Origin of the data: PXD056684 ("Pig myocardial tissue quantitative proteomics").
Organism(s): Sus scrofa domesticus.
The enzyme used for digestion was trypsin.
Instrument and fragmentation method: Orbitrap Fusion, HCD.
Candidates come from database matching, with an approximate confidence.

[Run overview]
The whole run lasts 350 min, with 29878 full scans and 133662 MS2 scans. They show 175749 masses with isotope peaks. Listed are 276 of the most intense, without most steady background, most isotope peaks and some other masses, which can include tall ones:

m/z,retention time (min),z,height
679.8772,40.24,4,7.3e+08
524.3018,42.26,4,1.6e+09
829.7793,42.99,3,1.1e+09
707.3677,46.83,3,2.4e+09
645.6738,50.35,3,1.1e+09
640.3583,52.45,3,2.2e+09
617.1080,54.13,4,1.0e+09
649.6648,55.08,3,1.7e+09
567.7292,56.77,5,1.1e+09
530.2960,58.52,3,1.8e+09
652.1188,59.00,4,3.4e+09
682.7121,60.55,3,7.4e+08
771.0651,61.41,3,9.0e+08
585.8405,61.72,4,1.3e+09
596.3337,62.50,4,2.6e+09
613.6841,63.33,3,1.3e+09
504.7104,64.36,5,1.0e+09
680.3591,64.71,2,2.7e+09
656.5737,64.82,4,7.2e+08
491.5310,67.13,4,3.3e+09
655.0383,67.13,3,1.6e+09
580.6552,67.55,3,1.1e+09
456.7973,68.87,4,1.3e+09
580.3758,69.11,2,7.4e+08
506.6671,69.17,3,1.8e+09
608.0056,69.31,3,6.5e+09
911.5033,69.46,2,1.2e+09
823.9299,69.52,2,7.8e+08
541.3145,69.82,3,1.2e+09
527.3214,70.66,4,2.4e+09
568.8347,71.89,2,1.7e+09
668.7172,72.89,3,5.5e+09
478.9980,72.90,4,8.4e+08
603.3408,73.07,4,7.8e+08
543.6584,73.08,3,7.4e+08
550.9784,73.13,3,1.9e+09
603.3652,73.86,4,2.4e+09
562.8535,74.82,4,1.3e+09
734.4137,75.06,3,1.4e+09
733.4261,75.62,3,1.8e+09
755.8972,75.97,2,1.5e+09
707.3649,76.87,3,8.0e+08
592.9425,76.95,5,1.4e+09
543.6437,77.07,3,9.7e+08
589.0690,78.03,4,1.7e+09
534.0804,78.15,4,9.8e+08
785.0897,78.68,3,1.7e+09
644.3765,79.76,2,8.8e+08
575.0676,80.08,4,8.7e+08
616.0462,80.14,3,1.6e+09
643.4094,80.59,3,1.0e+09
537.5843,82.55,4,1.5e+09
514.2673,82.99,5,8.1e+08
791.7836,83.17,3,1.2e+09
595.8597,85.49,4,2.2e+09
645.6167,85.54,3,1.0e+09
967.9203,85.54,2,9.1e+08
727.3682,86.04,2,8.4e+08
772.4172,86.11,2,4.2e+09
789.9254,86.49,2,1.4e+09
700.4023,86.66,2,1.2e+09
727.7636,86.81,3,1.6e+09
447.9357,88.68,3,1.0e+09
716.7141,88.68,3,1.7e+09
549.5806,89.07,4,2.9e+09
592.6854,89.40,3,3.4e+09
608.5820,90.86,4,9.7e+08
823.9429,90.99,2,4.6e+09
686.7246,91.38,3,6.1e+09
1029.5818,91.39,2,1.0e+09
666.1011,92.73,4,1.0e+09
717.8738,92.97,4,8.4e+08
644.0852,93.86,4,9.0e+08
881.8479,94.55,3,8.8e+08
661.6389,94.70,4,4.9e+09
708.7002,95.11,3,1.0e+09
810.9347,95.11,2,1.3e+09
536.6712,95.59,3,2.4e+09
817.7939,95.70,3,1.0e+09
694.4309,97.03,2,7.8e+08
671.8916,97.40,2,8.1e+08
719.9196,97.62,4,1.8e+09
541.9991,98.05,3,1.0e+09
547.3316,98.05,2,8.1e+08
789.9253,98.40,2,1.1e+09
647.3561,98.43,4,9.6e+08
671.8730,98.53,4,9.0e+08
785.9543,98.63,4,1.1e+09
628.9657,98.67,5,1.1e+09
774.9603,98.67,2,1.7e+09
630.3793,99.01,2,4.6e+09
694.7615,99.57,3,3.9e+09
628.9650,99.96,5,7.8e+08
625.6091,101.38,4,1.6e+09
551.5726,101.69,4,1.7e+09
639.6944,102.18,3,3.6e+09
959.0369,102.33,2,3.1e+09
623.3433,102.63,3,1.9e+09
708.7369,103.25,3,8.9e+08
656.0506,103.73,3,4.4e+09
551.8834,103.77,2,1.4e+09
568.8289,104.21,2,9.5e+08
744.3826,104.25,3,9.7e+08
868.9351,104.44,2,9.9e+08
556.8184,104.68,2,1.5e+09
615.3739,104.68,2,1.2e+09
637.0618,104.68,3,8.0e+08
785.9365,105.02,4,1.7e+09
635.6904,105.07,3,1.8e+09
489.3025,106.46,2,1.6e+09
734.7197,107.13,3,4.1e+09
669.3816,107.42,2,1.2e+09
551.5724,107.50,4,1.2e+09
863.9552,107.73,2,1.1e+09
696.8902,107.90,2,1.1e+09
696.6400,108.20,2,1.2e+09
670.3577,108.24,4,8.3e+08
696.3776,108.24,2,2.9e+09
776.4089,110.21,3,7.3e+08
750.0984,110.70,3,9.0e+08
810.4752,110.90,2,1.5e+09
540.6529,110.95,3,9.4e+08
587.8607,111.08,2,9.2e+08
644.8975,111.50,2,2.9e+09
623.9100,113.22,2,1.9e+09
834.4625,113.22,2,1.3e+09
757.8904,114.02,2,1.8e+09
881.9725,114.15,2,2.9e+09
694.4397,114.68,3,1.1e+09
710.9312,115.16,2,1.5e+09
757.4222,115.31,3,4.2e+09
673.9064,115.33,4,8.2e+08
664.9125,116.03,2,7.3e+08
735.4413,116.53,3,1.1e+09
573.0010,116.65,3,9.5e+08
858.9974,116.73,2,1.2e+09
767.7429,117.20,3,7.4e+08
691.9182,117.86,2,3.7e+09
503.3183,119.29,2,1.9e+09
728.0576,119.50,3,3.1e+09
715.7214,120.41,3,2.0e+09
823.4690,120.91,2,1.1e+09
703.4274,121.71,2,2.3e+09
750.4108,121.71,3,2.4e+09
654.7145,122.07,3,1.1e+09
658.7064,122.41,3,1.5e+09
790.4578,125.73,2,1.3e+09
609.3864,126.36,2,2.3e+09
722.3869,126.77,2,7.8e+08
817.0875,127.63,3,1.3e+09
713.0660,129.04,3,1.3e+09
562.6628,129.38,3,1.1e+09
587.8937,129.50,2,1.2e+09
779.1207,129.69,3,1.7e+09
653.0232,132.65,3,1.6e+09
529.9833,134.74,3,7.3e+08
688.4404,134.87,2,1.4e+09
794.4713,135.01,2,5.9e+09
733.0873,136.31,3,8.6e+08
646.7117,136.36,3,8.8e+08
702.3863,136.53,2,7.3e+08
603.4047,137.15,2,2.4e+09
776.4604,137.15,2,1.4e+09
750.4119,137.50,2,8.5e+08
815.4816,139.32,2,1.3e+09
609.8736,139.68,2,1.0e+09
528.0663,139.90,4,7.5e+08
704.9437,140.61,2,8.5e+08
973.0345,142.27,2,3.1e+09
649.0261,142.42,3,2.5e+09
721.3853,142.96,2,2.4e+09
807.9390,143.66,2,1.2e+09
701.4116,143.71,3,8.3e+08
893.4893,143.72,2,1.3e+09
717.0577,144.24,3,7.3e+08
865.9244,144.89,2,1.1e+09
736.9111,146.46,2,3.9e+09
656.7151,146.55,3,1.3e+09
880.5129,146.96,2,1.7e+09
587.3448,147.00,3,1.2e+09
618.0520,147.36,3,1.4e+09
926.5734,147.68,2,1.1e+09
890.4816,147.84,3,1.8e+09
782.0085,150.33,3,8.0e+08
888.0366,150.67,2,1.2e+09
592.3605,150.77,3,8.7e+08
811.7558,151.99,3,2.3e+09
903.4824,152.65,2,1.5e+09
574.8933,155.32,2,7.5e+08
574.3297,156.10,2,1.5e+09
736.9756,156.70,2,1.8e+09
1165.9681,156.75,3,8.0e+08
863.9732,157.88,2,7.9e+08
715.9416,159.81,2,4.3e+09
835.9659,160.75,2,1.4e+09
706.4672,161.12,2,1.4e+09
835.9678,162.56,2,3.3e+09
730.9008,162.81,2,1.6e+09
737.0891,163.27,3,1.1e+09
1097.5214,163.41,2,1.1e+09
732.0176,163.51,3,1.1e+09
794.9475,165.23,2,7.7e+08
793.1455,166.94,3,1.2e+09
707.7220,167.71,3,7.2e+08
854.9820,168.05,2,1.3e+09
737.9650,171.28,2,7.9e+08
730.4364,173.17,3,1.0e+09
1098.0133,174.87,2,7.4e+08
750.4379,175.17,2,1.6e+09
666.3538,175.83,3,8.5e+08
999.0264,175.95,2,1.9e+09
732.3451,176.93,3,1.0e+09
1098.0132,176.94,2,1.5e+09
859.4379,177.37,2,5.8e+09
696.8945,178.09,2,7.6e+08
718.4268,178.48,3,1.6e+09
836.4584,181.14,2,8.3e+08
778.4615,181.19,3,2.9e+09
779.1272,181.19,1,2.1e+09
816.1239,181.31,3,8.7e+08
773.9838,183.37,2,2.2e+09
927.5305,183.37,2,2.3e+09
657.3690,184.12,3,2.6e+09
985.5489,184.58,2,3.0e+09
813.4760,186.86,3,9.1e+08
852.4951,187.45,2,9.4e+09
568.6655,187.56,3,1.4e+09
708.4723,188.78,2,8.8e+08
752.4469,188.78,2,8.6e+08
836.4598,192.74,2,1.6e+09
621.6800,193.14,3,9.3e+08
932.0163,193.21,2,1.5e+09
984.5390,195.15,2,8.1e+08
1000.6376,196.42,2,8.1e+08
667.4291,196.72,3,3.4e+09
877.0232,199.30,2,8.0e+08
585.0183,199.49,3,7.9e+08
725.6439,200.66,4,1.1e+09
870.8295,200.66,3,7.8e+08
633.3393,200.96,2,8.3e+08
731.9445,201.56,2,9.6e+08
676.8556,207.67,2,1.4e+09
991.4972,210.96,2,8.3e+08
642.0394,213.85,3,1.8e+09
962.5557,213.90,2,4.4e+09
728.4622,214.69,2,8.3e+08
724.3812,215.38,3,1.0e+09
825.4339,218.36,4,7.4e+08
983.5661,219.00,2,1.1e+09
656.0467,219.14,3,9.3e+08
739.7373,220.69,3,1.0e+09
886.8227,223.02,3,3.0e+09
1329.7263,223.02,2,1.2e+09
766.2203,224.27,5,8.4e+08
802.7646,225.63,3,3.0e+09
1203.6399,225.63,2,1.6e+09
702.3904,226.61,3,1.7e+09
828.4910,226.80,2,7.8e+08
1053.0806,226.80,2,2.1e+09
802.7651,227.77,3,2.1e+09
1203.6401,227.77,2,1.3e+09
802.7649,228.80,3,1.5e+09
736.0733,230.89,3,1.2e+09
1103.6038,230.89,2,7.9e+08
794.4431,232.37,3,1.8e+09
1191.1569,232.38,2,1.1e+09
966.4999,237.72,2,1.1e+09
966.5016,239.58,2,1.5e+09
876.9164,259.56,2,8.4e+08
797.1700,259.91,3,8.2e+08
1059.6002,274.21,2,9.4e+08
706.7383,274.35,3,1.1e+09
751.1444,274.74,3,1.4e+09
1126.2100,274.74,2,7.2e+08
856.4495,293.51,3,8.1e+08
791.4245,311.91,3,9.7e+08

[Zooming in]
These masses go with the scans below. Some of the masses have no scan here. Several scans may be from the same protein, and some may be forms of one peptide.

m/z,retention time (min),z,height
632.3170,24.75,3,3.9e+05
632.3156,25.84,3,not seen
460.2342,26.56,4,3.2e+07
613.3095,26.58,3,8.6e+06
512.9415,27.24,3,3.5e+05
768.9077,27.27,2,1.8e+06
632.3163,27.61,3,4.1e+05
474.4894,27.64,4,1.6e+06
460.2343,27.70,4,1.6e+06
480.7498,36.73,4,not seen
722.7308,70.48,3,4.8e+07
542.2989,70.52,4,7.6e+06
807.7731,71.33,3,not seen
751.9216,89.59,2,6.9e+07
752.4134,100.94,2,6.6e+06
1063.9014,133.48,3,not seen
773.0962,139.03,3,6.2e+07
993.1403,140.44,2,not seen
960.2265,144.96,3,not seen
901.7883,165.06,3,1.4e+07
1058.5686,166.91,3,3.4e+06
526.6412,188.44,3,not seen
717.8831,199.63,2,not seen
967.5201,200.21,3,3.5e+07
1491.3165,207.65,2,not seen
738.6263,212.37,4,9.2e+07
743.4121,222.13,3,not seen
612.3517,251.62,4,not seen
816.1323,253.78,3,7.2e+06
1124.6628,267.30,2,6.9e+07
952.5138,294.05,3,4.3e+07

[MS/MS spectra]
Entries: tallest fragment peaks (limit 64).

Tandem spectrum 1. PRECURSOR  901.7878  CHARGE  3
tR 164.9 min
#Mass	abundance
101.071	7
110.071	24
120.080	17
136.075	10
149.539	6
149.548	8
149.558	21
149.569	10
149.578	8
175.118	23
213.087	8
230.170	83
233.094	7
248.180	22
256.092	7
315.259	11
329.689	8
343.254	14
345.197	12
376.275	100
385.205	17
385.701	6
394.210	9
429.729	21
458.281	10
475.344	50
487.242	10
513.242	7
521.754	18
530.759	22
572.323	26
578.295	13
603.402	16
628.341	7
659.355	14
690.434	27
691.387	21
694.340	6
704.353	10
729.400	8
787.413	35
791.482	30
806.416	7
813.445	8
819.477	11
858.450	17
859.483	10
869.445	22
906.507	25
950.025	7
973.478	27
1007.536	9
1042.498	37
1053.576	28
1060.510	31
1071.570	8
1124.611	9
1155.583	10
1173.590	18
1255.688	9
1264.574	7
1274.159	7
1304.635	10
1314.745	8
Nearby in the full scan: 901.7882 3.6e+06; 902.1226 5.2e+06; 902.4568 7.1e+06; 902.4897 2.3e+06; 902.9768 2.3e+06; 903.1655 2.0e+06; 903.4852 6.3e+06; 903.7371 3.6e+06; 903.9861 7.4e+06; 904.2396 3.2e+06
Rank 1: [TMT6plex]-DLNSQADSLMTSSAFDTSQVK[TMT6plex]
Reliability: 99%
Close rivals: none found
Source protein: Spectrin alpha chain, non-erythrocytic 1 (SPTAN1, A0A8D1ZZX4)
Ion assignments: [(101.07, "immonium Q"), (120.08, "immonium F"), (230.17, "whole tag"), (233.09, "internal MT"), (345.20, "b1"), (376.28, "y1"), (458.28, "b2"), (475.34, "y2"), (572.32, "b3"), (603.40, "y3"), (659.36, "b4"), (690.43, "y4"), (787.41, "b5"), (791.48, "y5"), (858.45, "b6"), (906.51, "y6"), (973.48, "b7"), (1042.50, "b8-H2O"), (1053.58, "y7"), (1060.51, "b8"), (1124.61, "y8"), (1155.58, "b9-H2O"), (1173.59, "b9"), (1304.64, "b10")]

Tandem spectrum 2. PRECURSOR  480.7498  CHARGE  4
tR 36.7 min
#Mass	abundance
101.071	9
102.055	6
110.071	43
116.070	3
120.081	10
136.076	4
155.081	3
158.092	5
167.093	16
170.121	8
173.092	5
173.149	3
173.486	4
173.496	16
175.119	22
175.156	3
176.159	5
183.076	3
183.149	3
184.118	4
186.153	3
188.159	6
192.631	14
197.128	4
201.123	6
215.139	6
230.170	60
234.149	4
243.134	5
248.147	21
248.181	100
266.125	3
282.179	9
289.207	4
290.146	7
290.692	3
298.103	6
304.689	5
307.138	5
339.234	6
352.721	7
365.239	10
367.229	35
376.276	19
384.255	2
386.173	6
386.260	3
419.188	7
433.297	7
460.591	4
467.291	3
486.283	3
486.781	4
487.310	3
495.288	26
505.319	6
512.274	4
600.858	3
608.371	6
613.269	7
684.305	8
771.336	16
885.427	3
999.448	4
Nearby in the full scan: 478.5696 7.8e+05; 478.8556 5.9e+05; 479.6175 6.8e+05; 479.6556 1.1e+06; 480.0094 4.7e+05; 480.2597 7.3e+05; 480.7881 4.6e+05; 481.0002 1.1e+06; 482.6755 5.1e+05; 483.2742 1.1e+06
Rank 1: [TMT6plex]-HQLLEADISAH[Carbamidomethyl]EDR
Reliability: 90%
Close rivals: none found
Source protein: Spectrin alpha chain, non-erythrocytic 1 (SPTAN1, A0A8D1ZZX4)
Ion assignments: [(101.07, "immonium Q"), (102.06, "immonium E"), (110.07, "immonium H"), (158.09, "y1-NH3"), (175.12, "y1"), (184.12, "b1^2"), (230.17, "whole tag"), (248.15, "b2^2"), (290.15, "y2"), (304.69, "b3^2"), (307.14, "y4^2"), (339.23, "a1"), (352.72, "b4-NH3^2"), (367.23, "b1"), (386.17, "y6^2"), (419.19, "y3"), (467.29, "a2"), (495.29, "b2"), (608.37, "b3"), (613.27, "y4"), (684.31, "y5"), (771.34, "y6"), (999.45, "y8")]

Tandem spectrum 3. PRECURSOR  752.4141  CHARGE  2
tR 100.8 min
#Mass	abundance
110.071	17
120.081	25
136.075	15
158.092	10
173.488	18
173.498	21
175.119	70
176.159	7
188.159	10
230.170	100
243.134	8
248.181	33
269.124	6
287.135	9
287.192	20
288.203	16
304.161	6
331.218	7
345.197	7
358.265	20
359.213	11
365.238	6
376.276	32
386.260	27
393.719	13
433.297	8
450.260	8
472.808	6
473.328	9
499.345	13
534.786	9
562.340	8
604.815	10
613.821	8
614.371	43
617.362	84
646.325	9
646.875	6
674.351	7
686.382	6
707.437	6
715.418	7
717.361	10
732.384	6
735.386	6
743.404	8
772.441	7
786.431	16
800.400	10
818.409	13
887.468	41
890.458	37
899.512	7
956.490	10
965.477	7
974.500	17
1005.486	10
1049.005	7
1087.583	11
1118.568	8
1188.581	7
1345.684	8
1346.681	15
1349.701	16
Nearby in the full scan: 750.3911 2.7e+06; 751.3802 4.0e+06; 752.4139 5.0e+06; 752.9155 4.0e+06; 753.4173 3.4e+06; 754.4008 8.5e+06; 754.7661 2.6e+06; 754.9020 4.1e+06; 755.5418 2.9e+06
Rank 1: [TMT6plex]-GVIDTGN[Deamidated]SLIER
Reliability: 99%
Close rivals: none found
Source protein: Spectrin alpha chain, non-erythrocytic 1 (SPTAN1, A0A8D1ZZX4)
Ion assignments: [(158.09, "y1-NH3"), (175.12, "y1"), (230.17, "whole tag"), (243.13, "internal IE"), (287.14, "y2-NH3"), (287.19, "b1"), (304.16, "y2"), (358.27, "a2"), (386.26, "b2"), (499.35, "b3"), (614.37, "b4"), (617.36, "y5"), (715.42, "b5"), (732.38, "y6"), (743.40, "precursor-H2O^2"), (772.44, "b6"), (887.47, "b7"), (890.46, "y8"), (956.49, "b8-H2O"), (974.50, "b8"), (1005.49, "y9"), (1087.58, "b9"), (1118.57, "y10")]

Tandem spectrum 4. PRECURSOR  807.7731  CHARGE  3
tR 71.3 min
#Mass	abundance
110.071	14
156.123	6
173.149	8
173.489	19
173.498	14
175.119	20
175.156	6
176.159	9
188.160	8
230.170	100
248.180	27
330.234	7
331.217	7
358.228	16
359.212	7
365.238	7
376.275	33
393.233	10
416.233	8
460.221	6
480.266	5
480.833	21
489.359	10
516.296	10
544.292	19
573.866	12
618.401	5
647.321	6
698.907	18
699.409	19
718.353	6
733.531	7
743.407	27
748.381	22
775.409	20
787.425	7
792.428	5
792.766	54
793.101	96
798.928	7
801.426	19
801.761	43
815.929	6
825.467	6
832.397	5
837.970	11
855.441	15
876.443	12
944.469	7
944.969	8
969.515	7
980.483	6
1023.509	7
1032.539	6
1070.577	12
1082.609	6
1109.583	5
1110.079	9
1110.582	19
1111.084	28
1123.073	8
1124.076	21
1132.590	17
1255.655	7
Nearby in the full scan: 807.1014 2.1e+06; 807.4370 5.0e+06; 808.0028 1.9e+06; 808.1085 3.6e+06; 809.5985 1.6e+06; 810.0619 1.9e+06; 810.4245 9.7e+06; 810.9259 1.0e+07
Rank 1: [TMT6plex]-QFQDAGHFDADNIK[TMT6plex]K[TMT6plex]
Reliability: 99%
Close rivals: none found
Source protein: Spectrin alpha chain, non-erythrocytic 1 (SPTAN1, A0A8D1ZZX4)
Ion assignments: [(110.07, "immonium H"), (230.17, "whole tag"), (330.23, "a1"), (358.23, "b1"), (376.28, "y1"), (480.83, "y4^2"), (573.87, "y6^2"), (733.53, "y2"), (748.38, "b4"), (876.44, "b6"), (1032.54, "y14^2")]

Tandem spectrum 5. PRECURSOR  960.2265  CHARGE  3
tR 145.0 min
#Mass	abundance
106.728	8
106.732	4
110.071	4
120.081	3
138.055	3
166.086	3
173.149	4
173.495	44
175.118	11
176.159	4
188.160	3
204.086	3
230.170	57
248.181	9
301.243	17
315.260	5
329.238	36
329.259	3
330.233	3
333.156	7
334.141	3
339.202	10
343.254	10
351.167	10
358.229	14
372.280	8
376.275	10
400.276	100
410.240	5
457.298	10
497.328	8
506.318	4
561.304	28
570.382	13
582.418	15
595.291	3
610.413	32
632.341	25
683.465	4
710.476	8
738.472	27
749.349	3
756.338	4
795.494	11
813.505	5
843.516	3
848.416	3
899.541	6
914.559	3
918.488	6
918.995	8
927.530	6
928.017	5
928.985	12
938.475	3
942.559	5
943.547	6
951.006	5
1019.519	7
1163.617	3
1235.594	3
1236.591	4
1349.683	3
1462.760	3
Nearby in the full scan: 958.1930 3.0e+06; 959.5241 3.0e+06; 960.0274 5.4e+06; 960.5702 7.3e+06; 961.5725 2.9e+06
Rank 1: [TMT6plex]-LEAELAAHEPAIQGVLDTGK[TMT6plex]K[TMT6plex] picked at isotope +1
Reliability: 35%
Close rivals: none found
Source protein: Spectrin alpha chain, non-erythrocytic 1 (SPTAN1, A0A8D1ZZX4), if the peptide is right
Ion assignments: [(110.07, "immonium H"), (230.17, "whole tag"), (315.26, "a1"), (343.25, "b1"), (376.28, "y1"), (899.54, "a7"), (927.53, "b7"), (928.02, "b16-NH3^2")]

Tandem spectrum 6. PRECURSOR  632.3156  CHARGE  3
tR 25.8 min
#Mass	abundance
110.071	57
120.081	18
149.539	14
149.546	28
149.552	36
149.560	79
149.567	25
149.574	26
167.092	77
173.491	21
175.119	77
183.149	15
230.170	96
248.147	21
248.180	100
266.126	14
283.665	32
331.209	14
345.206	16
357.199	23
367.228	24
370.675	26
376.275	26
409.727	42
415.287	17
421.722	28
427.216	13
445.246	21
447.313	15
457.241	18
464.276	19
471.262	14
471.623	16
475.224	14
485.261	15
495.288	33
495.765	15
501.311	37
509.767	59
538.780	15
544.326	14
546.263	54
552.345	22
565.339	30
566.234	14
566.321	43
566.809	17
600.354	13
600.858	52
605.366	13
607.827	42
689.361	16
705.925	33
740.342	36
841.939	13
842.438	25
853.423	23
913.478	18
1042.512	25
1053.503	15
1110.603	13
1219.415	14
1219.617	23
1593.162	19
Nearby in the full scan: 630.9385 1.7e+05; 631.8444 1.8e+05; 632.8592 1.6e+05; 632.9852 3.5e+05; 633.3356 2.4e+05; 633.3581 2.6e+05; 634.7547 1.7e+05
Rank 1: [TMT6plex]-HQAFEAELH[Carbamidomethyl]ANADR
Reliability: 90%
Close rivals: none found
Source protein: Spectrin alpha chain, non-erythrocytic 1 (SPTAN1, A0A8D1ZZX4)
Ion assignments: [(110.07, "immonium H"), (120.08, "immonium F"), (175.12, "y1"), (230.17, "whole tag"), (248.15, "b2^2"), (283.67, "b3^2"), (357.20, "b4^2"), (367.23, "b1"), (370.68, "y6^2"), (421.72, "b5^2"), (427.22, "y7^2"), (457.24, "b6^2"), (475.22, "y4"), (495.29, "b2"), (546.26, "y5"), (566.32, "b3"), (740.34, "y6"), (842.44, "b5"), (853.42, "y7"), (913.48, "b6"), (1042.51, "b7"), (1053.50, "y9")]

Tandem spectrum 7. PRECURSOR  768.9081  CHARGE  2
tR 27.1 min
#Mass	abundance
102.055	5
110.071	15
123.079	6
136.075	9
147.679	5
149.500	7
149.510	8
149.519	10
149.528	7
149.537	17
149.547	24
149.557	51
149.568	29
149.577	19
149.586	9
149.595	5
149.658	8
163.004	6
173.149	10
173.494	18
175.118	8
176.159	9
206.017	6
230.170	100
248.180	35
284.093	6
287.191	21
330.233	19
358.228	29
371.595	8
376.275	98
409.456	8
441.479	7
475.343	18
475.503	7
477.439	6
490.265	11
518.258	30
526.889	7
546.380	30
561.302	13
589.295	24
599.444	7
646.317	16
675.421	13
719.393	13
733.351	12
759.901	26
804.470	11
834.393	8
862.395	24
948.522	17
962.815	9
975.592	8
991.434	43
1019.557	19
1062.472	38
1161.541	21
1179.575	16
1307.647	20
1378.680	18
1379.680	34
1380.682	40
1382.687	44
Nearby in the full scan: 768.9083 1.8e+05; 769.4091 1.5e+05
Rank 1: [TMT6plex]-GAC[Carbamidomethyl]AGSEEAVK[TMT6plex]
Reliability: 99%
Close rivals: none found
Source protein: Spectrin alpha chain, non-erythrocytic 1 (SPTAN1, A0A8D1ZZX4)
Ion assignments: [(102.06, "immonium E"), (230.17, "whole tag"), (287.19, "b1"), (330.23, "a2"), (358.23, "b2"), (376.28, "y1"), (475.34, "y2"), (490.27, "a3"), (518.26, "b3"), (546.38, "y3"), (561.30, "a4"), (589.30, "b4"), (646.32, "b5"), (675.42, "y4"), (733.35, "b6"), (759.90, "precursor-H2O^2"), (804.47, "y5"), (834.39, "a7"), (862.40, "b7"), (948.52, "y7"), (991.43, "b8"), (1019.56, "y8"), (1062.47, "b9"), (1161.54, "b10"), (1179.58, "y9")]

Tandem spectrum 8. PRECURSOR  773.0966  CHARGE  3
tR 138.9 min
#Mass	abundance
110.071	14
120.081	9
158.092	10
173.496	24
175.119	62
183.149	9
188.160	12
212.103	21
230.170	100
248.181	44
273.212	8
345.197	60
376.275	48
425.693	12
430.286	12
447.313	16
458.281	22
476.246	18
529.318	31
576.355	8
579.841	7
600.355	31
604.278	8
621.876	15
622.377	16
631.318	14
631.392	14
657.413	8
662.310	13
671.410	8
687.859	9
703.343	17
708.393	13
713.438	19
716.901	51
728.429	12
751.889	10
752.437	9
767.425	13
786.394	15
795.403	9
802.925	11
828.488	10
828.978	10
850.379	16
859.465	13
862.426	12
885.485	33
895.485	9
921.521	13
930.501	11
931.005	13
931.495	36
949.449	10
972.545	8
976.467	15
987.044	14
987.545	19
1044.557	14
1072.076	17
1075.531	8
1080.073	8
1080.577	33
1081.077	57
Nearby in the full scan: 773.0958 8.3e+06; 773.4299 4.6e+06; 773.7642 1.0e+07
Rank 1: [TMT6plex]-DLAALGDK[TMT6plex]VNSLGETAER
Reliability: 99%
Close rivals: none found
Source protein: Spectrin alpha chain, non-erythrocytic 1 (SPTAN1, A0A8D1ZZX4)
Ion assignments: [(158.09, "y1-NH3"), (175.12, "y1"), (230.17, "whole tag"), (345.20, "b1"), (430.29, "a2"), (458.28, "b2"), (476.25, "y4"), (529.32, "b3"), (600.36, "b4"), (621.88, "b8^2"), (622.38, "b8^2 M+1"), (662.31, "y6"), (671.41, "b9^2"), (708.39, "y11-NH3^2"), (713.44, "b5"), (716.90, "y11^2"), (728.43, "b10^2"), (767.43, "precursor-NH3^3"), (802.93, "y13^2"), (828.49, "b12^2"), (859.47, "y14^2"), (862.43, "y8"), (885.49, "b7"), (921.52, "b14^2"), (930.50, "y16^2"), (931.01, "y16^2 M+1"), (976.47, "y9"), (987.04, "y17^2"), (987.55, "y17^2 M+1"), (1072.08, "b17^2"), (1075.53, "y10")]

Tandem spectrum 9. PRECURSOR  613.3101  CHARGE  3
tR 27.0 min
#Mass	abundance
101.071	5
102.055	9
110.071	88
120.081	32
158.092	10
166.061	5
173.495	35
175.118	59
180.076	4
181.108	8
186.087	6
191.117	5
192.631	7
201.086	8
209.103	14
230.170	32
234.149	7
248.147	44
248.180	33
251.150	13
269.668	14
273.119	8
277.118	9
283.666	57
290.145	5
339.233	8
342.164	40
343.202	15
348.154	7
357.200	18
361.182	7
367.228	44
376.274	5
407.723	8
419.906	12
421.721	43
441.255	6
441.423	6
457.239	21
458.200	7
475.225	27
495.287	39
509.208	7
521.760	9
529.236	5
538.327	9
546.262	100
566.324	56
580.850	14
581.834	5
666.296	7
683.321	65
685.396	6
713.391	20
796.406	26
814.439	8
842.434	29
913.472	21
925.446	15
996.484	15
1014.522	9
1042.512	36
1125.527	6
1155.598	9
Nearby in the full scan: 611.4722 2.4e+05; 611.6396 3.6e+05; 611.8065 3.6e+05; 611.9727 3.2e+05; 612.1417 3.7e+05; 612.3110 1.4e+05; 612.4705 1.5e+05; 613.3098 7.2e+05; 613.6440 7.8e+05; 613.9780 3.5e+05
Compared with scan 6, this peptide measures about 57.02 Da lighter. The peaks in common include scan 6's b5, b5^2, b6, b6^2, b7, y1, y4 and y5. Moved by the same mass, divided by the ion's charge: that scan's y6 to 683.32, y6^2 to 342.16, y7 to 796.41, y9 to 996.48.
Rank 1: [TMT6plex]-HQAFEAELHANADR
Reliability: 99%
Close rivals: none found
Source protein: Spectrin alpha chain, non-erythrocytic 1 (SPTAN1, A0A8D1ZZX4)
Ion assignments: [(101.07, "immonium Q"), (102.06, "immonium E"), (110.07, "immonium H"), (120.08, "immonium F"), (158.09, "y1-NH3"), (175.12, "y1"), (181.11, "internal HA-CO"), (186.09, "internal AN"), (201.09, "internal EA"), (209.10, "internal HA"), (230.17, "whole tag"), (248.15, "b2^2"), (251.15, "internal LH"), (273.12, "y2-NH3"), (277.12, "internal FE"), (283.67, "b3^2"), (290.15, "y2"), (339.23, "a1"), (342.16, "y6^2"), (348.15, "internal AFE"), (357.20, "b4^2"), (361.18, "y3"), (367.23, "b1"), (421.72, "b5^2"), (457.24, "b6^2"), (458.20, "y4-NH3"), (475.23, "y4"), (495.29, "b2"), (521.76, "b7^2"), (529.24, "y5-NH3"), (538.33, "a3"), (546.26, "y5"), (566.32, "b3"), (666.30, "y6-NH3"), (683.32, "y6"), (685.40, "a4"), (713.39, "b4"), (796.41, "y7"), (814.44, "a5"), (842.43, "b5"), (913.47, "b6"), (925.45, "y8"), (996.48, "y9"), (1014.52, "a7"), (1042.51, "b7"), (1125.53, "y10"), (1155.60, "b8")]

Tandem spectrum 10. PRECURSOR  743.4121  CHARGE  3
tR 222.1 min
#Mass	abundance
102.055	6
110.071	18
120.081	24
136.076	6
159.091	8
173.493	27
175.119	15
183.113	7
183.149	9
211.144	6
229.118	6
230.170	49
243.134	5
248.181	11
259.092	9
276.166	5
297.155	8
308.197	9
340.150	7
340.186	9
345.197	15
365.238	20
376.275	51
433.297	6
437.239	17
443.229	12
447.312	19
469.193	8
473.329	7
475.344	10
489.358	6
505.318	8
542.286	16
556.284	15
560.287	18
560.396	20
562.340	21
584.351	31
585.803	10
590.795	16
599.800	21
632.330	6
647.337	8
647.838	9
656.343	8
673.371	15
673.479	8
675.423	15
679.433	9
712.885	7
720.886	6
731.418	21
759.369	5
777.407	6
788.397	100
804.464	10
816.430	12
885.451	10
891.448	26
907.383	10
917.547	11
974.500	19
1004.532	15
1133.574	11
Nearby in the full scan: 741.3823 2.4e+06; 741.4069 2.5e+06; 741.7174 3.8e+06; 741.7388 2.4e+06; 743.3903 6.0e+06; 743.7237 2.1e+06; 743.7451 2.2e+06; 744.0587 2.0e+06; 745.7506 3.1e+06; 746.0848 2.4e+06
Rank 1: [TMT6plex]-Q[Ammonia-loss]VEELYHSLLELGEK[TMT6plex]
Reliability: 70%
Close rivals: none found
Source protein: Spectrin alpha chain, non-erythrocytic 1 (SPTAN1, A0A8D1ZZX4), if the peptide is right
Ion assignments: [(102.06, "immonium E"), (110.07, "immonium H"), (136.08, "immonium Y"), (230.17, "whole tag"), (376.28, "y1"), (505.32, "y2"), (556.28, "b7^2"), (562.34, "y3"), (590.80, "b8-H2O^2"), (599.80, "b8^2"), (647.34, "b9-H2O^2"), (647.84, "b9-H2O^2 M+1"), (656.34, "b9^2"), (675.42, "y4"), (712.89, "b10^2"), (777.41, "b11^2"), (804.46, "y5"), (917.55, "y6"), (974.50, "b6")]

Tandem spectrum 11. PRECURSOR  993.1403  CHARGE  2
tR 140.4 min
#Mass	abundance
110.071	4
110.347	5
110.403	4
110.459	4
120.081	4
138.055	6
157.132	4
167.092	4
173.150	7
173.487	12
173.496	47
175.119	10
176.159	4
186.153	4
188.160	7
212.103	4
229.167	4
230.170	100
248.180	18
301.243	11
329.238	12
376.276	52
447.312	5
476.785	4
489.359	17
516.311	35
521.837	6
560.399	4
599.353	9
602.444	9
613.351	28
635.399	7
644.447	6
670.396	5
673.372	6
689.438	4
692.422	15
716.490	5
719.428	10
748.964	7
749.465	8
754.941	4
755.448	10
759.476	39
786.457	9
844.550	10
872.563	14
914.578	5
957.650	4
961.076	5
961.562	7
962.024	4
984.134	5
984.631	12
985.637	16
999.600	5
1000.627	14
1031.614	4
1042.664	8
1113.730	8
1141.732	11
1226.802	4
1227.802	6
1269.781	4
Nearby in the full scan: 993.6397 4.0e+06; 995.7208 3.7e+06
Rank 1: [TMT6plex]-GK[TMT6plex]DLIGVQNLLK[TMT6plex]
Reliability: 99%
Close rivals: none found
Source protein: Spectrin alpha chain, non-erythrocytic 1 (SPTAN1, A0A8D1ZZX4)
Ion assignments: [(230.17, "whole tag"), (376.28, "y1"), (489.36, "y2"), (521.84, "b6^2"), (602.44, "y3"), (635.40, "b8^2"), (644.45, "b2"), (692.42, "b9^2"), (716.49, "y4"), (748.96, "b10^2"), (749.47, "b10^2 M+1"), (759.48, "b3"), (844.55, "y5"), (872.56, "b4"), (957.65, "a5"), (984.13, "precursor-H2O^2"), (984.63, "precursor-NH3^2"), (985.64, "b5"), (1000.63, "y7"), (1042.66, "b6"), (1113.73, "y8"), (1141.73, "b7"), (1226.80, "y9"), (1227.80, "y9 M+1"), (1269.78, "b8")]

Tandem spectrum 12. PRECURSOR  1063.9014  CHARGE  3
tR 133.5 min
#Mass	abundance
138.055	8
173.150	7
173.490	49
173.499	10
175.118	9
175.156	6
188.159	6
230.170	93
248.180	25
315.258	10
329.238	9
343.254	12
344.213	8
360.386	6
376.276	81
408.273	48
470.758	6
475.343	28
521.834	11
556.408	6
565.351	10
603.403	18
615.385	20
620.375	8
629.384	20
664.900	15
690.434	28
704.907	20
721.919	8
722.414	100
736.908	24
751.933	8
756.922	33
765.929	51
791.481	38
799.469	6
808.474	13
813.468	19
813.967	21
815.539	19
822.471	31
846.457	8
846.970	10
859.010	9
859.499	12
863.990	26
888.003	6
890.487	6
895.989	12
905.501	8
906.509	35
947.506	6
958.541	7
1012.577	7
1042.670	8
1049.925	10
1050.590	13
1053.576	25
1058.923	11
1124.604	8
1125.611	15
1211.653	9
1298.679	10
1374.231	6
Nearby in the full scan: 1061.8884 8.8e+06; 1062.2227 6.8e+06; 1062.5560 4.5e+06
Against scan 1, this peptide measures about 486.34 Da heavier. The peaks in common include that scan's y1, y2, y3, y4, y5, y6, y7 and y8.
Rank 1: [TMT6plex]-LK[TMT6plex]DLNSQADSLM[Oxidation]TSSAFDTSQVK[TMT6plex]
Reliability: 99%
Close rivals: none found
Source protein: Spectrin alpha chain, non-erythrocytic 1 (SPTAN1, A0A8D1ZZX4)
Ion assignments: [(230.17, "whole tag"), (315.26, "a1"), (343.25, "b1"), (376.28, "y1"), (408.27, "b3^2"), (475.34, "y2"), (521.83, "b5^2"), (565.35, "b6^2"), (603.40, "y3"), (620.38, "b7-H2O^2"), (629.38, "b7^2"), (664.90, "b8^2"), (690.43, "y4"), (722.41, "b9^2"), (756.92, "b10-H2O^2"), (765.93, "b10^2"), (791.48, "y5"), (813.47, "b11-H2O^2"), (813.97, "b11-H2O^2 M+1"), (815.54, "b3"), (822.47, "b11^2"), (895.99, "b12^2"), (906.51, "y6"), (1042.67, "b5"), (1053.58, "y7"), (1124.60, "y8"), (1211.65, "y9"), (1298.68, "y10")]

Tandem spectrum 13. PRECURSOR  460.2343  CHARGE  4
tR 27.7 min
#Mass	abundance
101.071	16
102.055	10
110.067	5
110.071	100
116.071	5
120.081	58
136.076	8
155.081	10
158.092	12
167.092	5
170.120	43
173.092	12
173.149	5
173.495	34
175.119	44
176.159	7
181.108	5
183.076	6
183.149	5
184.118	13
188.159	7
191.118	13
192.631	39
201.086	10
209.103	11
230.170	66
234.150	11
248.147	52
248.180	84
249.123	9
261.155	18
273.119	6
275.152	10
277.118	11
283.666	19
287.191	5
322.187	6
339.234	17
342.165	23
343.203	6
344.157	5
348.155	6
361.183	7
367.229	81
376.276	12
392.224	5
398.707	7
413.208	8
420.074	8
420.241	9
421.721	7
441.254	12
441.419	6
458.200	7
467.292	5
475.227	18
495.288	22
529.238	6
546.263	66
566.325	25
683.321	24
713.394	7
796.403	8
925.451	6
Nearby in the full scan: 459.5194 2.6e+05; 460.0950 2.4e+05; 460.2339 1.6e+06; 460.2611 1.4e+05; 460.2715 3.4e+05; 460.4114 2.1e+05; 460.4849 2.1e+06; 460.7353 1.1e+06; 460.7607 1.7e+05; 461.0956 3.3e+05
The same neutral mass as scan 9, in a different charge state. Shared peaks include scan 9's y1, y3, y4, y5, y6, y6^2, y7 and y8.
Rank 1: [TMT6plex]-HQAFEAELHANADR
Reliability: 99%
Close rivals: none found
Source protein: Spectrin alpha chain, non-erythrocytic 1 (SPTAN1, A0A8D1ZZX4)
Ion assignments: [(101.07, "immonium Q"), (102.06, "immonium E"), (110.07, "immonium H"), (120.08, "immonium F"), (158.09, "y1-NH3"), (173.09, "internal EA-CO"), (175.12, "y1"), (181.11, "internal HA-CO"), (183.08, "internal EA-H2O"), (184.12, "b1^2"), (201.09, "internal EA"), (209.10, "internal HA"), (230.17, "whole tag"), (248.15, "b2^2"), (249.12, "internal FE-CO"), (273.12, "y2-NH3"), (275.15, "b3-NH3^2"), (277.12, "internal FE"), (283.67, "b3^2"), (322.19, "internal LHA"), (339.23, "a1"), (342.17, "y6^2"), (344.16, "y3-NH3"), (348.16, "internal AFE"), (361.18, "y3"), (367.23, "b1"), (398.71, "y7^2"), (413.21, "b5-NH3^2"), (421.72, "b5^2"), (458.20, "y4-NH3"), (467.29, "a2"), (475.23, "y4"), (495.29, "b2"), (529.24, "y5-NH3"), (546.26, "y5"), (566.33, "b3"), (683.32, "y6"), (713.39, "b4"), (796.40, "y7"), (925.45, "y8")]

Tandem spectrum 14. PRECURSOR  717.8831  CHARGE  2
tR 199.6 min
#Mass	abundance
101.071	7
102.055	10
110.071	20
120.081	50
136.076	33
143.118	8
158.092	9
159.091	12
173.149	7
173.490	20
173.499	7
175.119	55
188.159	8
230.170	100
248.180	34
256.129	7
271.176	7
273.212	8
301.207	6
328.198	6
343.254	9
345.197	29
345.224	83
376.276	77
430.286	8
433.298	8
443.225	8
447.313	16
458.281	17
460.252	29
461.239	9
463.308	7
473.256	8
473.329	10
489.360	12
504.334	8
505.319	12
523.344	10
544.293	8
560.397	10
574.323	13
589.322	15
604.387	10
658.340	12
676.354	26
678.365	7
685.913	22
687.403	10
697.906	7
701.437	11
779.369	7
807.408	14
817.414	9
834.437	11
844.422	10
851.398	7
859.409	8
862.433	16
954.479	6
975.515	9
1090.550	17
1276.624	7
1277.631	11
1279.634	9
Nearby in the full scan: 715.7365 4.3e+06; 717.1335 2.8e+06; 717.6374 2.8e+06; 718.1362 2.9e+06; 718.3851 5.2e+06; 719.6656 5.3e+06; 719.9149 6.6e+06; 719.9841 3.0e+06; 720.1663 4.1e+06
Rank 1: [TMT6plex]-DLMSWIN[Deamidated]GIR
Reliability: 99%
Close rivals: none found
Source protein: Spectrin alpha chain, non-erythrocytic 1 (SPTAN1, A0A8D1ZZX4)
Ion assignments: [(158.09, "y1-NH3"), (159.09, "immonium W"), (175.12, "y1"), (230.17, "whole tag"), (271.18, "y2-NH3"), (328.20, "y3-NH3"), (345.20, "b1"), (345.22, "y3"), (430.29, "a2"), (443.23, "y4-NH3"), (458.28, "b2"), (460.25, "y4"), (589.32, "b3"), (658.34, "b4-H2O"), (676.35, "b4"), (834.44, "a5"), (844.42, "b5-H2O"), (862.43, "b5"), (975.52, "b6"), (1090.55, "b7")]

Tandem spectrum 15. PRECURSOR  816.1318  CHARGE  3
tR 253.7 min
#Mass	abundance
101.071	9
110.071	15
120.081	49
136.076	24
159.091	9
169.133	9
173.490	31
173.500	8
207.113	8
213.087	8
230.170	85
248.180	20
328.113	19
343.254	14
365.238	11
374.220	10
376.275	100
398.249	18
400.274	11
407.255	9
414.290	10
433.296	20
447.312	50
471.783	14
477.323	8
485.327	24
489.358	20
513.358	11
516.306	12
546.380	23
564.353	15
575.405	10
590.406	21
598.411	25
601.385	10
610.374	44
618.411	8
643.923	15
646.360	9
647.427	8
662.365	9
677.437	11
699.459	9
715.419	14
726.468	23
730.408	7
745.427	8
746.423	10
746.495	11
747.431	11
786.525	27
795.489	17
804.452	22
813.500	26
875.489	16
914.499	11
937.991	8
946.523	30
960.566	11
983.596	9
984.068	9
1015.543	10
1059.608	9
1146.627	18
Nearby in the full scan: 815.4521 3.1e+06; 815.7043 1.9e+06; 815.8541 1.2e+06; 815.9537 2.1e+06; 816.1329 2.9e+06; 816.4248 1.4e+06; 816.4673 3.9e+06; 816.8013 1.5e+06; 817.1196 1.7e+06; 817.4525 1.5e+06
Rank 1: [TMT6plex]-IAALQSFADQLIAAGHYAK[TMT6plex]
Reliability: 99%
Close rivals: none found
Source protein: Spectrin alpha chain, non-erythrocytic 1 (SPTAN1, A0A8D1ZZX4)
Ion assignments: [(101.07, "immonium Q"), (110.07, "immonium H"), (120.08, "immonium F"), (136.08, "immonium Y"), (230.17, "whole tag"), (343.25, "b1"), (374.22, "y4^2"), (376.28, "y1"), (414.29, "b2"), (447.31, "y2"), (485.33, "b3"), (598.41, "b4"), (610.37, "y3"), (726.47, "b5"), (730.41, "y4-NH3"), (747.43, "y4"), (795.49, "b6-H2O"), (804.45, "y5"), (813.50, "b6"), (875.49, "y6"), (946.52, "y7"), (960.57, "b7"), (1059.61, "y8"), (1146.63, "b9")]

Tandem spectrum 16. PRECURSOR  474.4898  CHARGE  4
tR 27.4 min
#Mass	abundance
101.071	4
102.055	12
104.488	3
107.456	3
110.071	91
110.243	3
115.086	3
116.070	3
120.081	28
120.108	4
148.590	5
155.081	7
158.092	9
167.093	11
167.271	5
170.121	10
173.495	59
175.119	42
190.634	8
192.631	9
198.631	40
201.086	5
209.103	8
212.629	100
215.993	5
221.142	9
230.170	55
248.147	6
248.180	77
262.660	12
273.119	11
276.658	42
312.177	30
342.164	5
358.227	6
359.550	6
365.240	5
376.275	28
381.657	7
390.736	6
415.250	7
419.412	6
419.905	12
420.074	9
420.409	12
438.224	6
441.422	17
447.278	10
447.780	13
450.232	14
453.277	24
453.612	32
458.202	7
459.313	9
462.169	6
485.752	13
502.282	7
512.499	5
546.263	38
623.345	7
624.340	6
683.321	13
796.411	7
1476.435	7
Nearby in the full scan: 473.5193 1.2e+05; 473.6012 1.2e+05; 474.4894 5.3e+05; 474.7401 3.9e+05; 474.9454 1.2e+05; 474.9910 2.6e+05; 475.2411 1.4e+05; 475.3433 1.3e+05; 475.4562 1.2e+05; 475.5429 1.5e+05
Relative to scan 9, the neutral mass is about 57.02 Da heavier. The peaks in common include that scan's y1, y5, y6, y6^2 and y7. Shifted by that mass, divided by the ion's charge: that scan's b2^2 to 276.66, b3 to 623.35, b3^2 to 312.18, b5^2 to 450.23, b6^2 to 485.75.
Rank 1: [TMT6plex]-H[Carbamidomethyl]QAFEAELHANADR
Reliability: 90%
Close rivals: none found
Source protein: Spectrin alpha chain, non-erythrocytic 1 (SPTAN1, A0A8D1ZZX4)
Ion assignments: [(101.07, "immonium Q"), (102.06, "immonium E"), (110.07, "immonium H"), (120.08, "immonium F"), (158.09, "y1-NH3"), (175.12, "y1"), (201.09, "internal EA"), (209.10, "internal HA"), (212.63, "b1^2"), (230.17, "whole tag"), (273.12, "y2-NH3"), (276.66, "b2^2"), (312.18, "b3^2"), (342.16, "y6^2"), (450.23, "b5^2"), (458.20, "y4-NH3"), (485.75, "b6^2"), (546.26, "y5"), (623.35, "b3"), (683.32, "y6"), (796.41, "y7")]

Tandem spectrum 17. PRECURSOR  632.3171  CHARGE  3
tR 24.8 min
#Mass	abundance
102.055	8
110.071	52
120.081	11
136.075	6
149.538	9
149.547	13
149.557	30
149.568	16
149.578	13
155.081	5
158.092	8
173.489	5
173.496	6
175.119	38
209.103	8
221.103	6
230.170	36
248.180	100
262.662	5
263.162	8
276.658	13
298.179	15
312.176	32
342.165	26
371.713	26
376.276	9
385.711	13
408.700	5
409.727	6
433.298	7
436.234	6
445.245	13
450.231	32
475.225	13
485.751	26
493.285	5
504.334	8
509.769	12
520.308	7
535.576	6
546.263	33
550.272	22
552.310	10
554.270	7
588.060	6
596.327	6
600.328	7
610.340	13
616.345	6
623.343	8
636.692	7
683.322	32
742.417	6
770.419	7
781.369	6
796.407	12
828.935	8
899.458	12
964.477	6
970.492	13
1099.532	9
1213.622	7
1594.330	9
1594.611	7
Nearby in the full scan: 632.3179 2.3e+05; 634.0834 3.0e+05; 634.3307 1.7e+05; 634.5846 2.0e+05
The same neutral mass as scan 16, at another charge, but 3 min earlier. Recurring here: that scan's b3^2, b5^2, b6^2, y1, y5, y6, y6^2 and y7.
Rank 1: [TMT6plex]-H[Carbamidomethyl]QAFEAELHANADR
Reliability: 75%
Close rivals: none found
Source protein: Spectrin alpha chain, non-erythrocytic 1 (SPTAN1, A0A8D1ZZX4), if the peptide is right
Ion assignments: [(102.06, "immonium E"), (110.07, "immonium H"), (120.08, "immonium F"), (158.09, "y1-NH3"), (175.12, "y1"), (209.10, "internal HA"), (230.17, "whole tag"), (276.66, "b2^2"), (312.18, "b3^2"), (342.17, "y6^2"), (385.71, "b4^2"), (436.23, "internal LHAN"), (450.23, "b5^2"), (475.23, "y4"), (485.75, "b6^2"), (546.26, "y5"), (550.27, "b7^2"), (552.31, "b2"), (623.34, "b3"), (683.32, "y6"), (742.42, "a4"), (770.42, "b4"), (796.41, "y7"), (899.46, "b5"), (970.49, "b6"), (1099.53, "b7")]

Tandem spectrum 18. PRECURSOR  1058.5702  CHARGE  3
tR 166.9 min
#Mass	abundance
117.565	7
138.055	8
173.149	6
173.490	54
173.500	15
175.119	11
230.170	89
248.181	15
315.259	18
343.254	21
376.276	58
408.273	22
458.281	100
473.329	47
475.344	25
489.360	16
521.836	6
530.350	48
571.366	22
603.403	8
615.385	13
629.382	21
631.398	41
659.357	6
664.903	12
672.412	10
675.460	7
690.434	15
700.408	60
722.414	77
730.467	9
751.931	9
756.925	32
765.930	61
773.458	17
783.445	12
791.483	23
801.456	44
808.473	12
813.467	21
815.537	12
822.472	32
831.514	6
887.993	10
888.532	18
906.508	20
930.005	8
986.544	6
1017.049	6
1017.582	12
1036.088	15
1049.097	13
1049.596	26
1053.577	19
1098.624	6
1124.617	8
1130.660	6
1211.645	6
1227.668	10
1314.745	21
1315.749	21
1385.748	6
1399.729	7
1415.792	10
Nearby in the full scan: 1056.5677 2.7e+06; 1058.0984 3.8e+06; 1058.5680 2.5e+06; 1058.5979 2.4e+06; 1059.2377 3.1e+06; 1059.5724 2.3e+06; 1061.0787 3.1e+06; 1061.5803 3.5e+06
Against scan 12, this peptide measures about 15.99 Da lighter. Recurring here: that scan's y2, y3, y4, y5, y6, y7, y8 and y9. Moved by the same mass, divided by the ion's charge: scan 12's b12^2 to 887.99.
Rank 1: [TMT6plex]-LK[TMT6plex]DLNSQADSLMTSSAFDTSQVK[TMT6plex]
Reliability: 98%
Close rivals: none found
Source protein: Spectrin alpha chain, non-erythrocytic 1 (SPTAN1, A0A8D1ZZX4)
Ion assignments: [(230.17, "whole tag"), (315.26, "a1"), (343.25, "b1"), (376.28, "y1"), (408.27, "b3^2"), (475.34, "y2"), (521.84, "b5^2"), (603.40, "y3"), (629.38, "b7^2"), (664.90, "b8^2"), (690.43, "y4"), (722.41, "b9^2"), (756.93, "b10-H2O^2"), (765.93, "b10^2"), (791.48, "y5"), (813.47, "b11-H2O^2"), (815.54, "b3"), (822.47, "b11^2"), (887.99, "b12^2"), (906.51, "y6"), (930.01, "b13-NH3^2"), (1053.58, "y7"), (1124.62, "y8"), (1211.65, "y9"), (1399.73, "y11")]
Likely interfering peptide: [TMT6plex]-LDIETPSLEGTVTGPK[TMT6plex], charge 2, m/z 1058.10; its peaks: b2 458.28, y2 473.33, y3 530.35, b3 571.37, y4 631.40, b4 700.41, y5 730.47, b5 801.46, y6 831.51, y7 888.53, y8 1017.58, b8 1098.62, y9 1130.66, b9 1227.67, y11 1314.75, y12 1415.79

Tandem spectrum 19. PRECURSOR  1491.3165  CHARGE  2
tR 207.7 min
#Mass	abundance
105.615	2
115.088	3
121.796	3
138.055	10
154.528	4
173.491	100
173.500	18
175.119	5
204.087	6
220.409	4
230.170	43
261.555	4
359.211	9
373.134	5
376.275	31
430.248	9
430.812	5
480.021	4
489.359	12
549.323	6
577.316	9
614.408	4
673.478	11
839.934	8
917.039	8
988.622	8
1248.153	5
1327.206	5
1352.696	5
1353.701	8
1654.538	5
Rank 1: [TMT6plex]-EAFLNTEDK[TMT6plex]GDSLDSVEALIK[TMT6plex]
Reliability: 90%
Close rivals: none found
Source protein: Spectrin alpha chain, non-erythrocytic 1 (SPTAN1, A0A8D1ZZX4)
Ion assignments: [(230.17, "whole tag"), (359.21, "b1"), (376.28, "y1"), (430.25, "b2"), (489.36, "y2"), (549.32, "a3"), (577.32, "b3"), (673.48, "y4"), (839.93, "b11^2"), (917.04, "y13^2"), (988.62, "y7")]

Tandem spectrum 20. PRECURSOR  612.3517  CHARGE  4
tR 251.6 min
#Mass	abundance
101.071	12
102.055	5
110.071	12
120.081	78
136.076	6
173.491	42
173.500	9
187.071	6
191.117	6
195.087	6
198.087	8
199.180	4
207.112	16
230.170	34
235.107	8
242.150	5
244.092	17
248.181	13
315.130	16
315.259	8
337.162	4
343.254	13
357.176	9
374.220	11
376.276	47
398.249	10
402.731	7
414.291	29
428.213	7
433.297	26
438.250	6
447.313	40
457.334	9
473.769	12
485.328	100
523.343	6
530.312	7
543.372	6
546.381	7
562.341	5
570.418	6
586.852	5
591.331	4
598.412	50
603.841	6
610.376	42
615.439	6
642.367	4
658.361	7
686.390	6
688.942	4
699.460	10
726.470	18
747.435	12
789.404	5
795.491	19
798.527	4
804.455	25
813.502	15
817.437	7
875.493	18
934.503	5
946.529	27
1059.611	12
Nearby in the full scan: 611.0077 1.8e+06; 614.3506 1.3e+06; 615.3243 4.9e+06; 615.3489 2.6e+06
Same neutral mass as scan 15, in a different charge state, but 2 min earlier. The peaks in common include that scan's y2, y3, y4, y4^2, y5, y6, y7 and y8.
Rank 1: [TMT6plex]-IAALQSFADQLIAAGHYAK[TMT6plex]
Reliability: 99%
Close rivals: none found
Source protein: Spectrin alpha chain, non-erythrocytic 1 (SPTAN1, A0A8D1ZZX4)
Ion assignments: [(101.07, "immonium Q"), (110.07, "immonium H"), (120.08, "immonium F"), (136.08, "immonium Y"), (187.07, "internal AD"), (195.09, "internal GH"), (207.11, "internal SF-CO"), (230.17, "whole tag"), (235.11, "internal SF"), (242.15, "internal LQ"), (244.09, "internal DQ"), (315.13, "internal ADQ"), (315.26, "a1"), (337.16, "internal AAGH"), (343.25, "b1"), (357.18, "internal DQL"), (374.22, "y4^2"), (376.28, "y1"), (402.73, "y5^2"), (414.29, "b2"), (428.21, "internal ADQL"), (438.25, "y6^2"), (447.31, "y2"), (457.33, "a3"), (473.77, "y7^2"), (485.33, "b3"), (530.31, "y8^2"), (570.42, "a4"), (586.85, "y9^2"), (598.41, "b4"), (610.38, "y3"), (642.37, "y10-NH3^2"), (726.47, "b5"), (747.44, "y4"), (795.49, "b6-H2O"), (804.46, "y5"), (813.50, "b6"), (875.49, "y6"), (946.53, "y7"), (1059.61, "y8")]

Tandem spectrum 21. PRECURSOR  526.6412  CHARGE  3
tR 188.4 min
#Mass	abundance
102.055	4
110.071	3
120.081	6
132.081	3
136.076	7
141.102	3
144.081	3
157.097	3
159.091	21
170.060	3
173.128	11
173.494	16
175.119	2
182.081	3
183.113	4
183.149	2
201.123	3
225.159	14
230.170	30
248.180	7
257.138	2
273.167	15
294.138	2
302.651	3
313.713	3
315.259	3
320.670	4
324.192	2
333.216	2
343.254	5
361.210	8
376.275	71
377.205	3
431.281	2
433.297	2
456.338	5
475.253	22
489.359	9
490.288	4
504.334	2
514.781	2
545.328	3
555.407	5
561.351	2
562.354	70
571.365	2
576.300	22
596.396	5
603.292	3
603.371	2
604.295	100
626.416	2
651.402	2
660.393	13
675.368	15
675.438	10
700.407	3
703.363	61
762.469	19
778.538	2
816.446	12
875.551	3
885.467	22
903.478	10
Rank 1: [TMT6plex]-MNEVISLWK[TMT6plex]
Reliability: 99%
Close rivals: none found
Source protein: Spectrin alpha chain, non-erythrocytic 1 (SPTAN1, A0A8D1ZZX4)
Ion assignments: [(102.06, "immonium E"), (159.09, "immonium W"), (173.13, "internal IS-CO"), (183.11, "internal IS-H2O"), (201.12, "internal IS"), (230.17, "whole tag"), (273.17, "y2-NH3^2"), (333.22, "a1"), (361.21, "b1"), (376.28, "y1"), (475.25, "b2"), (545.33, "y2-NH3"), (562.35, "y2"), (576.30, "a3"), (604.30, "b3"), (675.37, "a4"), (675.44, "y3"), (703.36, "b4"), (762.47, "y4"), (816.45, "b5"), (875.55, "y5"), (885.47, "b6-H2O"), (903.48, "b6")]

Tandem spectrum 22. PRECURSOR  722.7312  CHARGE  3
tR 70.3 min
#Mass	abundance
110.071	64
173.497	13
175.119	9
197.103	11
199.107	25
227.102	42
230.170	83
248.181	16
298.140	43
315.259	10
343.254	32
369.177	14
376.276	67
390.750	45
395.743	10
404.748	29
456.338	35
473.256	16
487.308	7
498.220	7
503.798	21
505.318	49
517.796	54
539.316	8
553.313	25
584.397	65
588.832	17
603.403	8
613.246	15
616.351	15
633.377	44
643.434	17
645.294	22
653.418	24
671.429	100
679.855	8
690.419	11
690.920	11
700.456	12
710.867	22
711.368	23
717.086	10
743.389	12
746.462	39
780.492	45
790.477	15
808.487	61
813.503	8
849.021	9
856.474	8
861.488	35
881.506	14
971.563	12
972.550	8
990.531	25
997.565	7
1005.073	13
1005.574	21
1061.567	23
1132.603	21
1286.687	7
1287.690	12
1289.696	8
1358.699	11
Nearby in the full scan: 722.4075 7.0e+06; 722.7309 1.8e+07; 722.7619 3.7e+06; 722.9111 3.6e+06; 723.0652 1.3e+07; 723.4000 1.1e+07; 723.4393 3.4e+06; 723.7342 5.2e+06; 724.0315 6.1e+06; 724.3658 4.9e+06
Rank 1: [TMT6plex]-LIQSHPEAAEDLQEK[TMT6plex]
Reliability: 99%
Close rivals: none found
Source protein: Spectrin alpha chain, non-erythrocytic 1 (SPTAN1, A0A8D1ZZX4)
Ion assignments: [(110.07, "immonium H"), (199.11, "internal PE-CO"), (227.10, "internal PE"), (230.17, "whole tag"), (298.14, "internal PEA"), (315.26, "a1"), (343.25, "b1"), (369.18, "internal PEAA"), (376.28, "y1"), (395.74, "b5-H2O^2"), (404.75, "b5^2"), (456.34, "b2"), (487.31, "y2-H2O"), (498.22, "internal PEAAE"), (505.32, "y2"), (517.80, "b7^2"), (553.31, "b8^2"), (584.40, "b3"), (588.83, "b9^2"), (613.25, "internal PEAAED"), (616.35, "y3-NH3"), (633.38, "y3"), (643.43, "a4"), (653.42, "b4-H2O"), (671.43, "b4"), (679.86, "y10^2"), (710.87, "b11^2"), (711.37, "b11^2 M+1"), (746.46, "y4"), (780.49, "a5"), (790.48, "b5-H2O"), (808.49, "b5"), (861.49, "y5"), (990.53, "y6"), (1061.57, "y7"), (1132.60, "y8"), (1287.69, "b10-H2O"), (1358.70, "y10")]

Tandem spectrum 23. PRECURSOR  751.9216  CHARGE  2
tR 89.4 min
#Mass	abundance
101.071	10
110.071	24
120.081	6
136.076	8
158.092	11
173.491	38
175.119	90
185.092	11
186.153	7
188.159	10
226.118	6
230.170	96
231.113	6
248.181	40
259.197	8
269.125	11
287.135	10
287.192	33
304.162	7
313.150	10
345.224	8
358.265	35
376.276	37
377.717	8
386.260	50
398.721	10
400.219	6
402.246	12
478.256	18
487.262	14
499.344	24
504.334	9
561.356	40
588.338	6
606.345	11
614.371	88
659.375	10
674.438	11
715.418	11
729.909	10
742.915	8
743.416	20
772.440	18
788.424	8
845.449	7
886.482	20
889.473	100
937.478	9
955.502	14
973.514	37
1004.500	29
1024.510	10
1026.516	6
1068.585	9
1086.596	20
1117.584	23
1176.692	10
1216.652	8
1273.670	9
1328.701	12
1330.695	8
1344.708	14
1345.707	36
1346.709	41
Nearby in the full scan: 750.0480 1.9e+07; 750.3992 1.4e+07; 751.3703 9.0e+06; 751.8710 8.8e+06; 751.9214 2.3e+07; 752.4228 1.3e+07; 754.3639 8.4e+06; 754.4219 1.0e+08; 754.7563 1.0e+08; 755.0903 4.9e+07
Relative to scan 3, the neutral mass is about 0.98 Da lighter. Shared peaks include scan 3's b1, b2, b3, b4, b5, b6, y1 and y2. Moved by the same mass: that scan's b7 to 886.48, b8 to 973.51, b9 to 1086.60, y8 to 889.47, y9 to 1004.50.
Rank 1: [TMT6plex]-GVIDTGNSLIER
Reliability: 99%
Close rivals: none found
Source protein: Spectrin alpha chain, non-erythrocytic 1 (SPTAN1, A0A8D1ZZX4)
Ion assignments: [(158.09, "y1-NH3"), (175.12, "y1"), (230.17, "whole tag"), (259.20, "a1"), (287.14, "y2-NH3"), (287.19, "b1"), (304.16, "y2"), (358.27, "a2"), (386.26, "b2"), (400.22, "y3-NH3"), (499.34, "b3"), (614.37, "b4"), (715.42, "b5"), (742.92, "precursor-H2O^2"), (772.44, "b6"), (788.42, "y7"), (886.48, "b7"), (889.47, "y8"), (955.50, "b8-H2O"), (973.51, "b8"), (1004.50, "y9"), (1068.59, "b9-H2O"), (1086.60, "b9"), (1117.58, "y10"), (1216.65, "y11")]

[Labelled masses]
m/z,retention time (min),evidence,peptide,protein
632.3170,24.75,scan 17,[TMT6plex]-H[Carbamidomethyl]QAFEAELHANADR (uncertain),"SPTAN1, if the peptide is right"
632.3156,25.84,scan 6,[TMT6plex]-HQAFEAELH[Carbamidomethyl]ANADR,SPTAN1
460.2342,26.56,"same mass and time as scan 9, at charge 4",[TMT6plex]-HQAFEAELHANADR,SPTAN1
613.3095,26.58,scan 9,[TMT6plex]-HQAFEAELHANADR,SPTAN1
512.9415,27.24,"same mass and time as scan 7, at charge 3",[TMT6plex]-GAC[Carbamidomethyl]AGSEEAVK[TMT6plex],SPTAN1
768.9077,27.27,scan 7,[TMT6plex]-GAC[Carbamidomethyl]AGSEEAVK[TMT6plex],SPTAN1
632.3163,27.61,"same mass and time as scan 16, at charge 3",[TMT6plex]-H[Carbamidomethyl]QAFEAELHANADR,SPTAN1
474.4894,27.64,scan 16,[TMT6plex]-H[Carbamidomethyl]QAFEAELHANADR,SPTAN1
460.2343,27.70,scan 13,[TMT6plex]-HQAFEAELHANADR,SPTAN1
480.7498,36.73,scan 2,[TMT6plex]-HQLLEADISAH[Carbamidomethyl]EDR,SPTAN1
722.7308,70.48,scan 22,[TMT6plex]-LIQSHPEAAEDLQEK[TMT6plex],SPTAN1
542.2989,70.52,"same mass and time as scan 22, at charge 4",[TMT6plex]-LIQSHPEAAEDLQEK[TMT6plex],SPTAN1
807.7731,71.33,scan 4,[TMT6plex]-QFQDAGHFDADNIK[TMT6plex]K[TMT6plex],SPTAN1
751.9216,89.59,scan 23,[TMT6plex]-GVIDTGNSLIER,SPTAN1
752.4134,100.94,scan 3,[TMT6plex]-GVIDTGN[Deamidated]SLIER,SPTAN1
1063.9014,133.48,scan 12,[TMT6plex]-LK[TMT6plex]DLNSQADSLM[Oxidation]TSSAFDTSQVK[TMT6plex],SPTAN1
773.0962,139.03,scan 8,[TMT6plex]-DLAALGDK[TMT6plex]VNSLGETAER,SPTAN1
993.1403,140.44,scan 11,[TMT6plex]-GK[TMT6plex]DLIGVQNLLK[TMT6plex],SPTAN1
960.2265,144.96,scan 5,[TMT6plex]-LEAELAAHEPAIQGVLDTGK[TMT6plex]K[TMT6plex] picked at isotope +1 (only a guess),"SPTAN1, if the peptide is right"
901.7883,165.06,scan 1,[TMT6plex]-DLNSQADSLMTSSAFDTSQVK[TMT6plex],SPTAN1
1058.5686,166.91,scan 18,[TMT6plex]-LK[TMT6plex]DLNSQADSLMTSSAFDTSQVK[TMT6plex],SPTAN1
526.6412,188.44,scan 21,[TMT6plex]-MNEVISLWK[TMT6plex],SPTAN1
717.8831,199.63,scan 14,[TMT6plex]-DLMSWIN[Deamidated]GIR,SPTAN1
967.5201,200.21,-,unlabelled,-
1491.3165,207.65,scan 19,[TMT6plex]-EAFLNTEDK[TMT6plex]GDSLDSVEALIK[TMT6plex],SPTAN1
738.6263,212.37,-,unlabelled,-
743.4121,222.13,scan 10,[TMT6plex]-Q[Ammonia-loss]VEELYHSLLELGEK[TMT6plex] (uncertain),"SPTAN1, if the peptide is right"
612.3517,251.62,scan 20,[TMT6plex]-IAALQSFADQLIAAGHYAK[TMT6plex],SPTAN1
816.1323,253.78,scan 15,[TMT6plex]-IAALQSFADQLIAAGHYAK[TMT6plex],SPTAN1
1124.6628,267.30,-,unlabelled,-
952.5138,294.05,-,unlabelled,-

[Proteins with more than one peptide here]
- Scans 1, 2, 3, 4, 6, 7, 8, 9, 11, 12, 13, 14, 15, 16, 18, 19, 20, 21, 22 and 23: 14 peptides of Spectrin alpha chain, non-erythrocytic 1 (SPTAN1, A0A8D1ZZX4). These scans cover residues 665-673, 755-769, 825-836, 1293-1325, 1362-1371, 1477-1497, 1513-1531, 1609-1622, 1625-1647 and 1717-1753 of its 2510 residues. Scans 5, 10 and 17 may belong here too.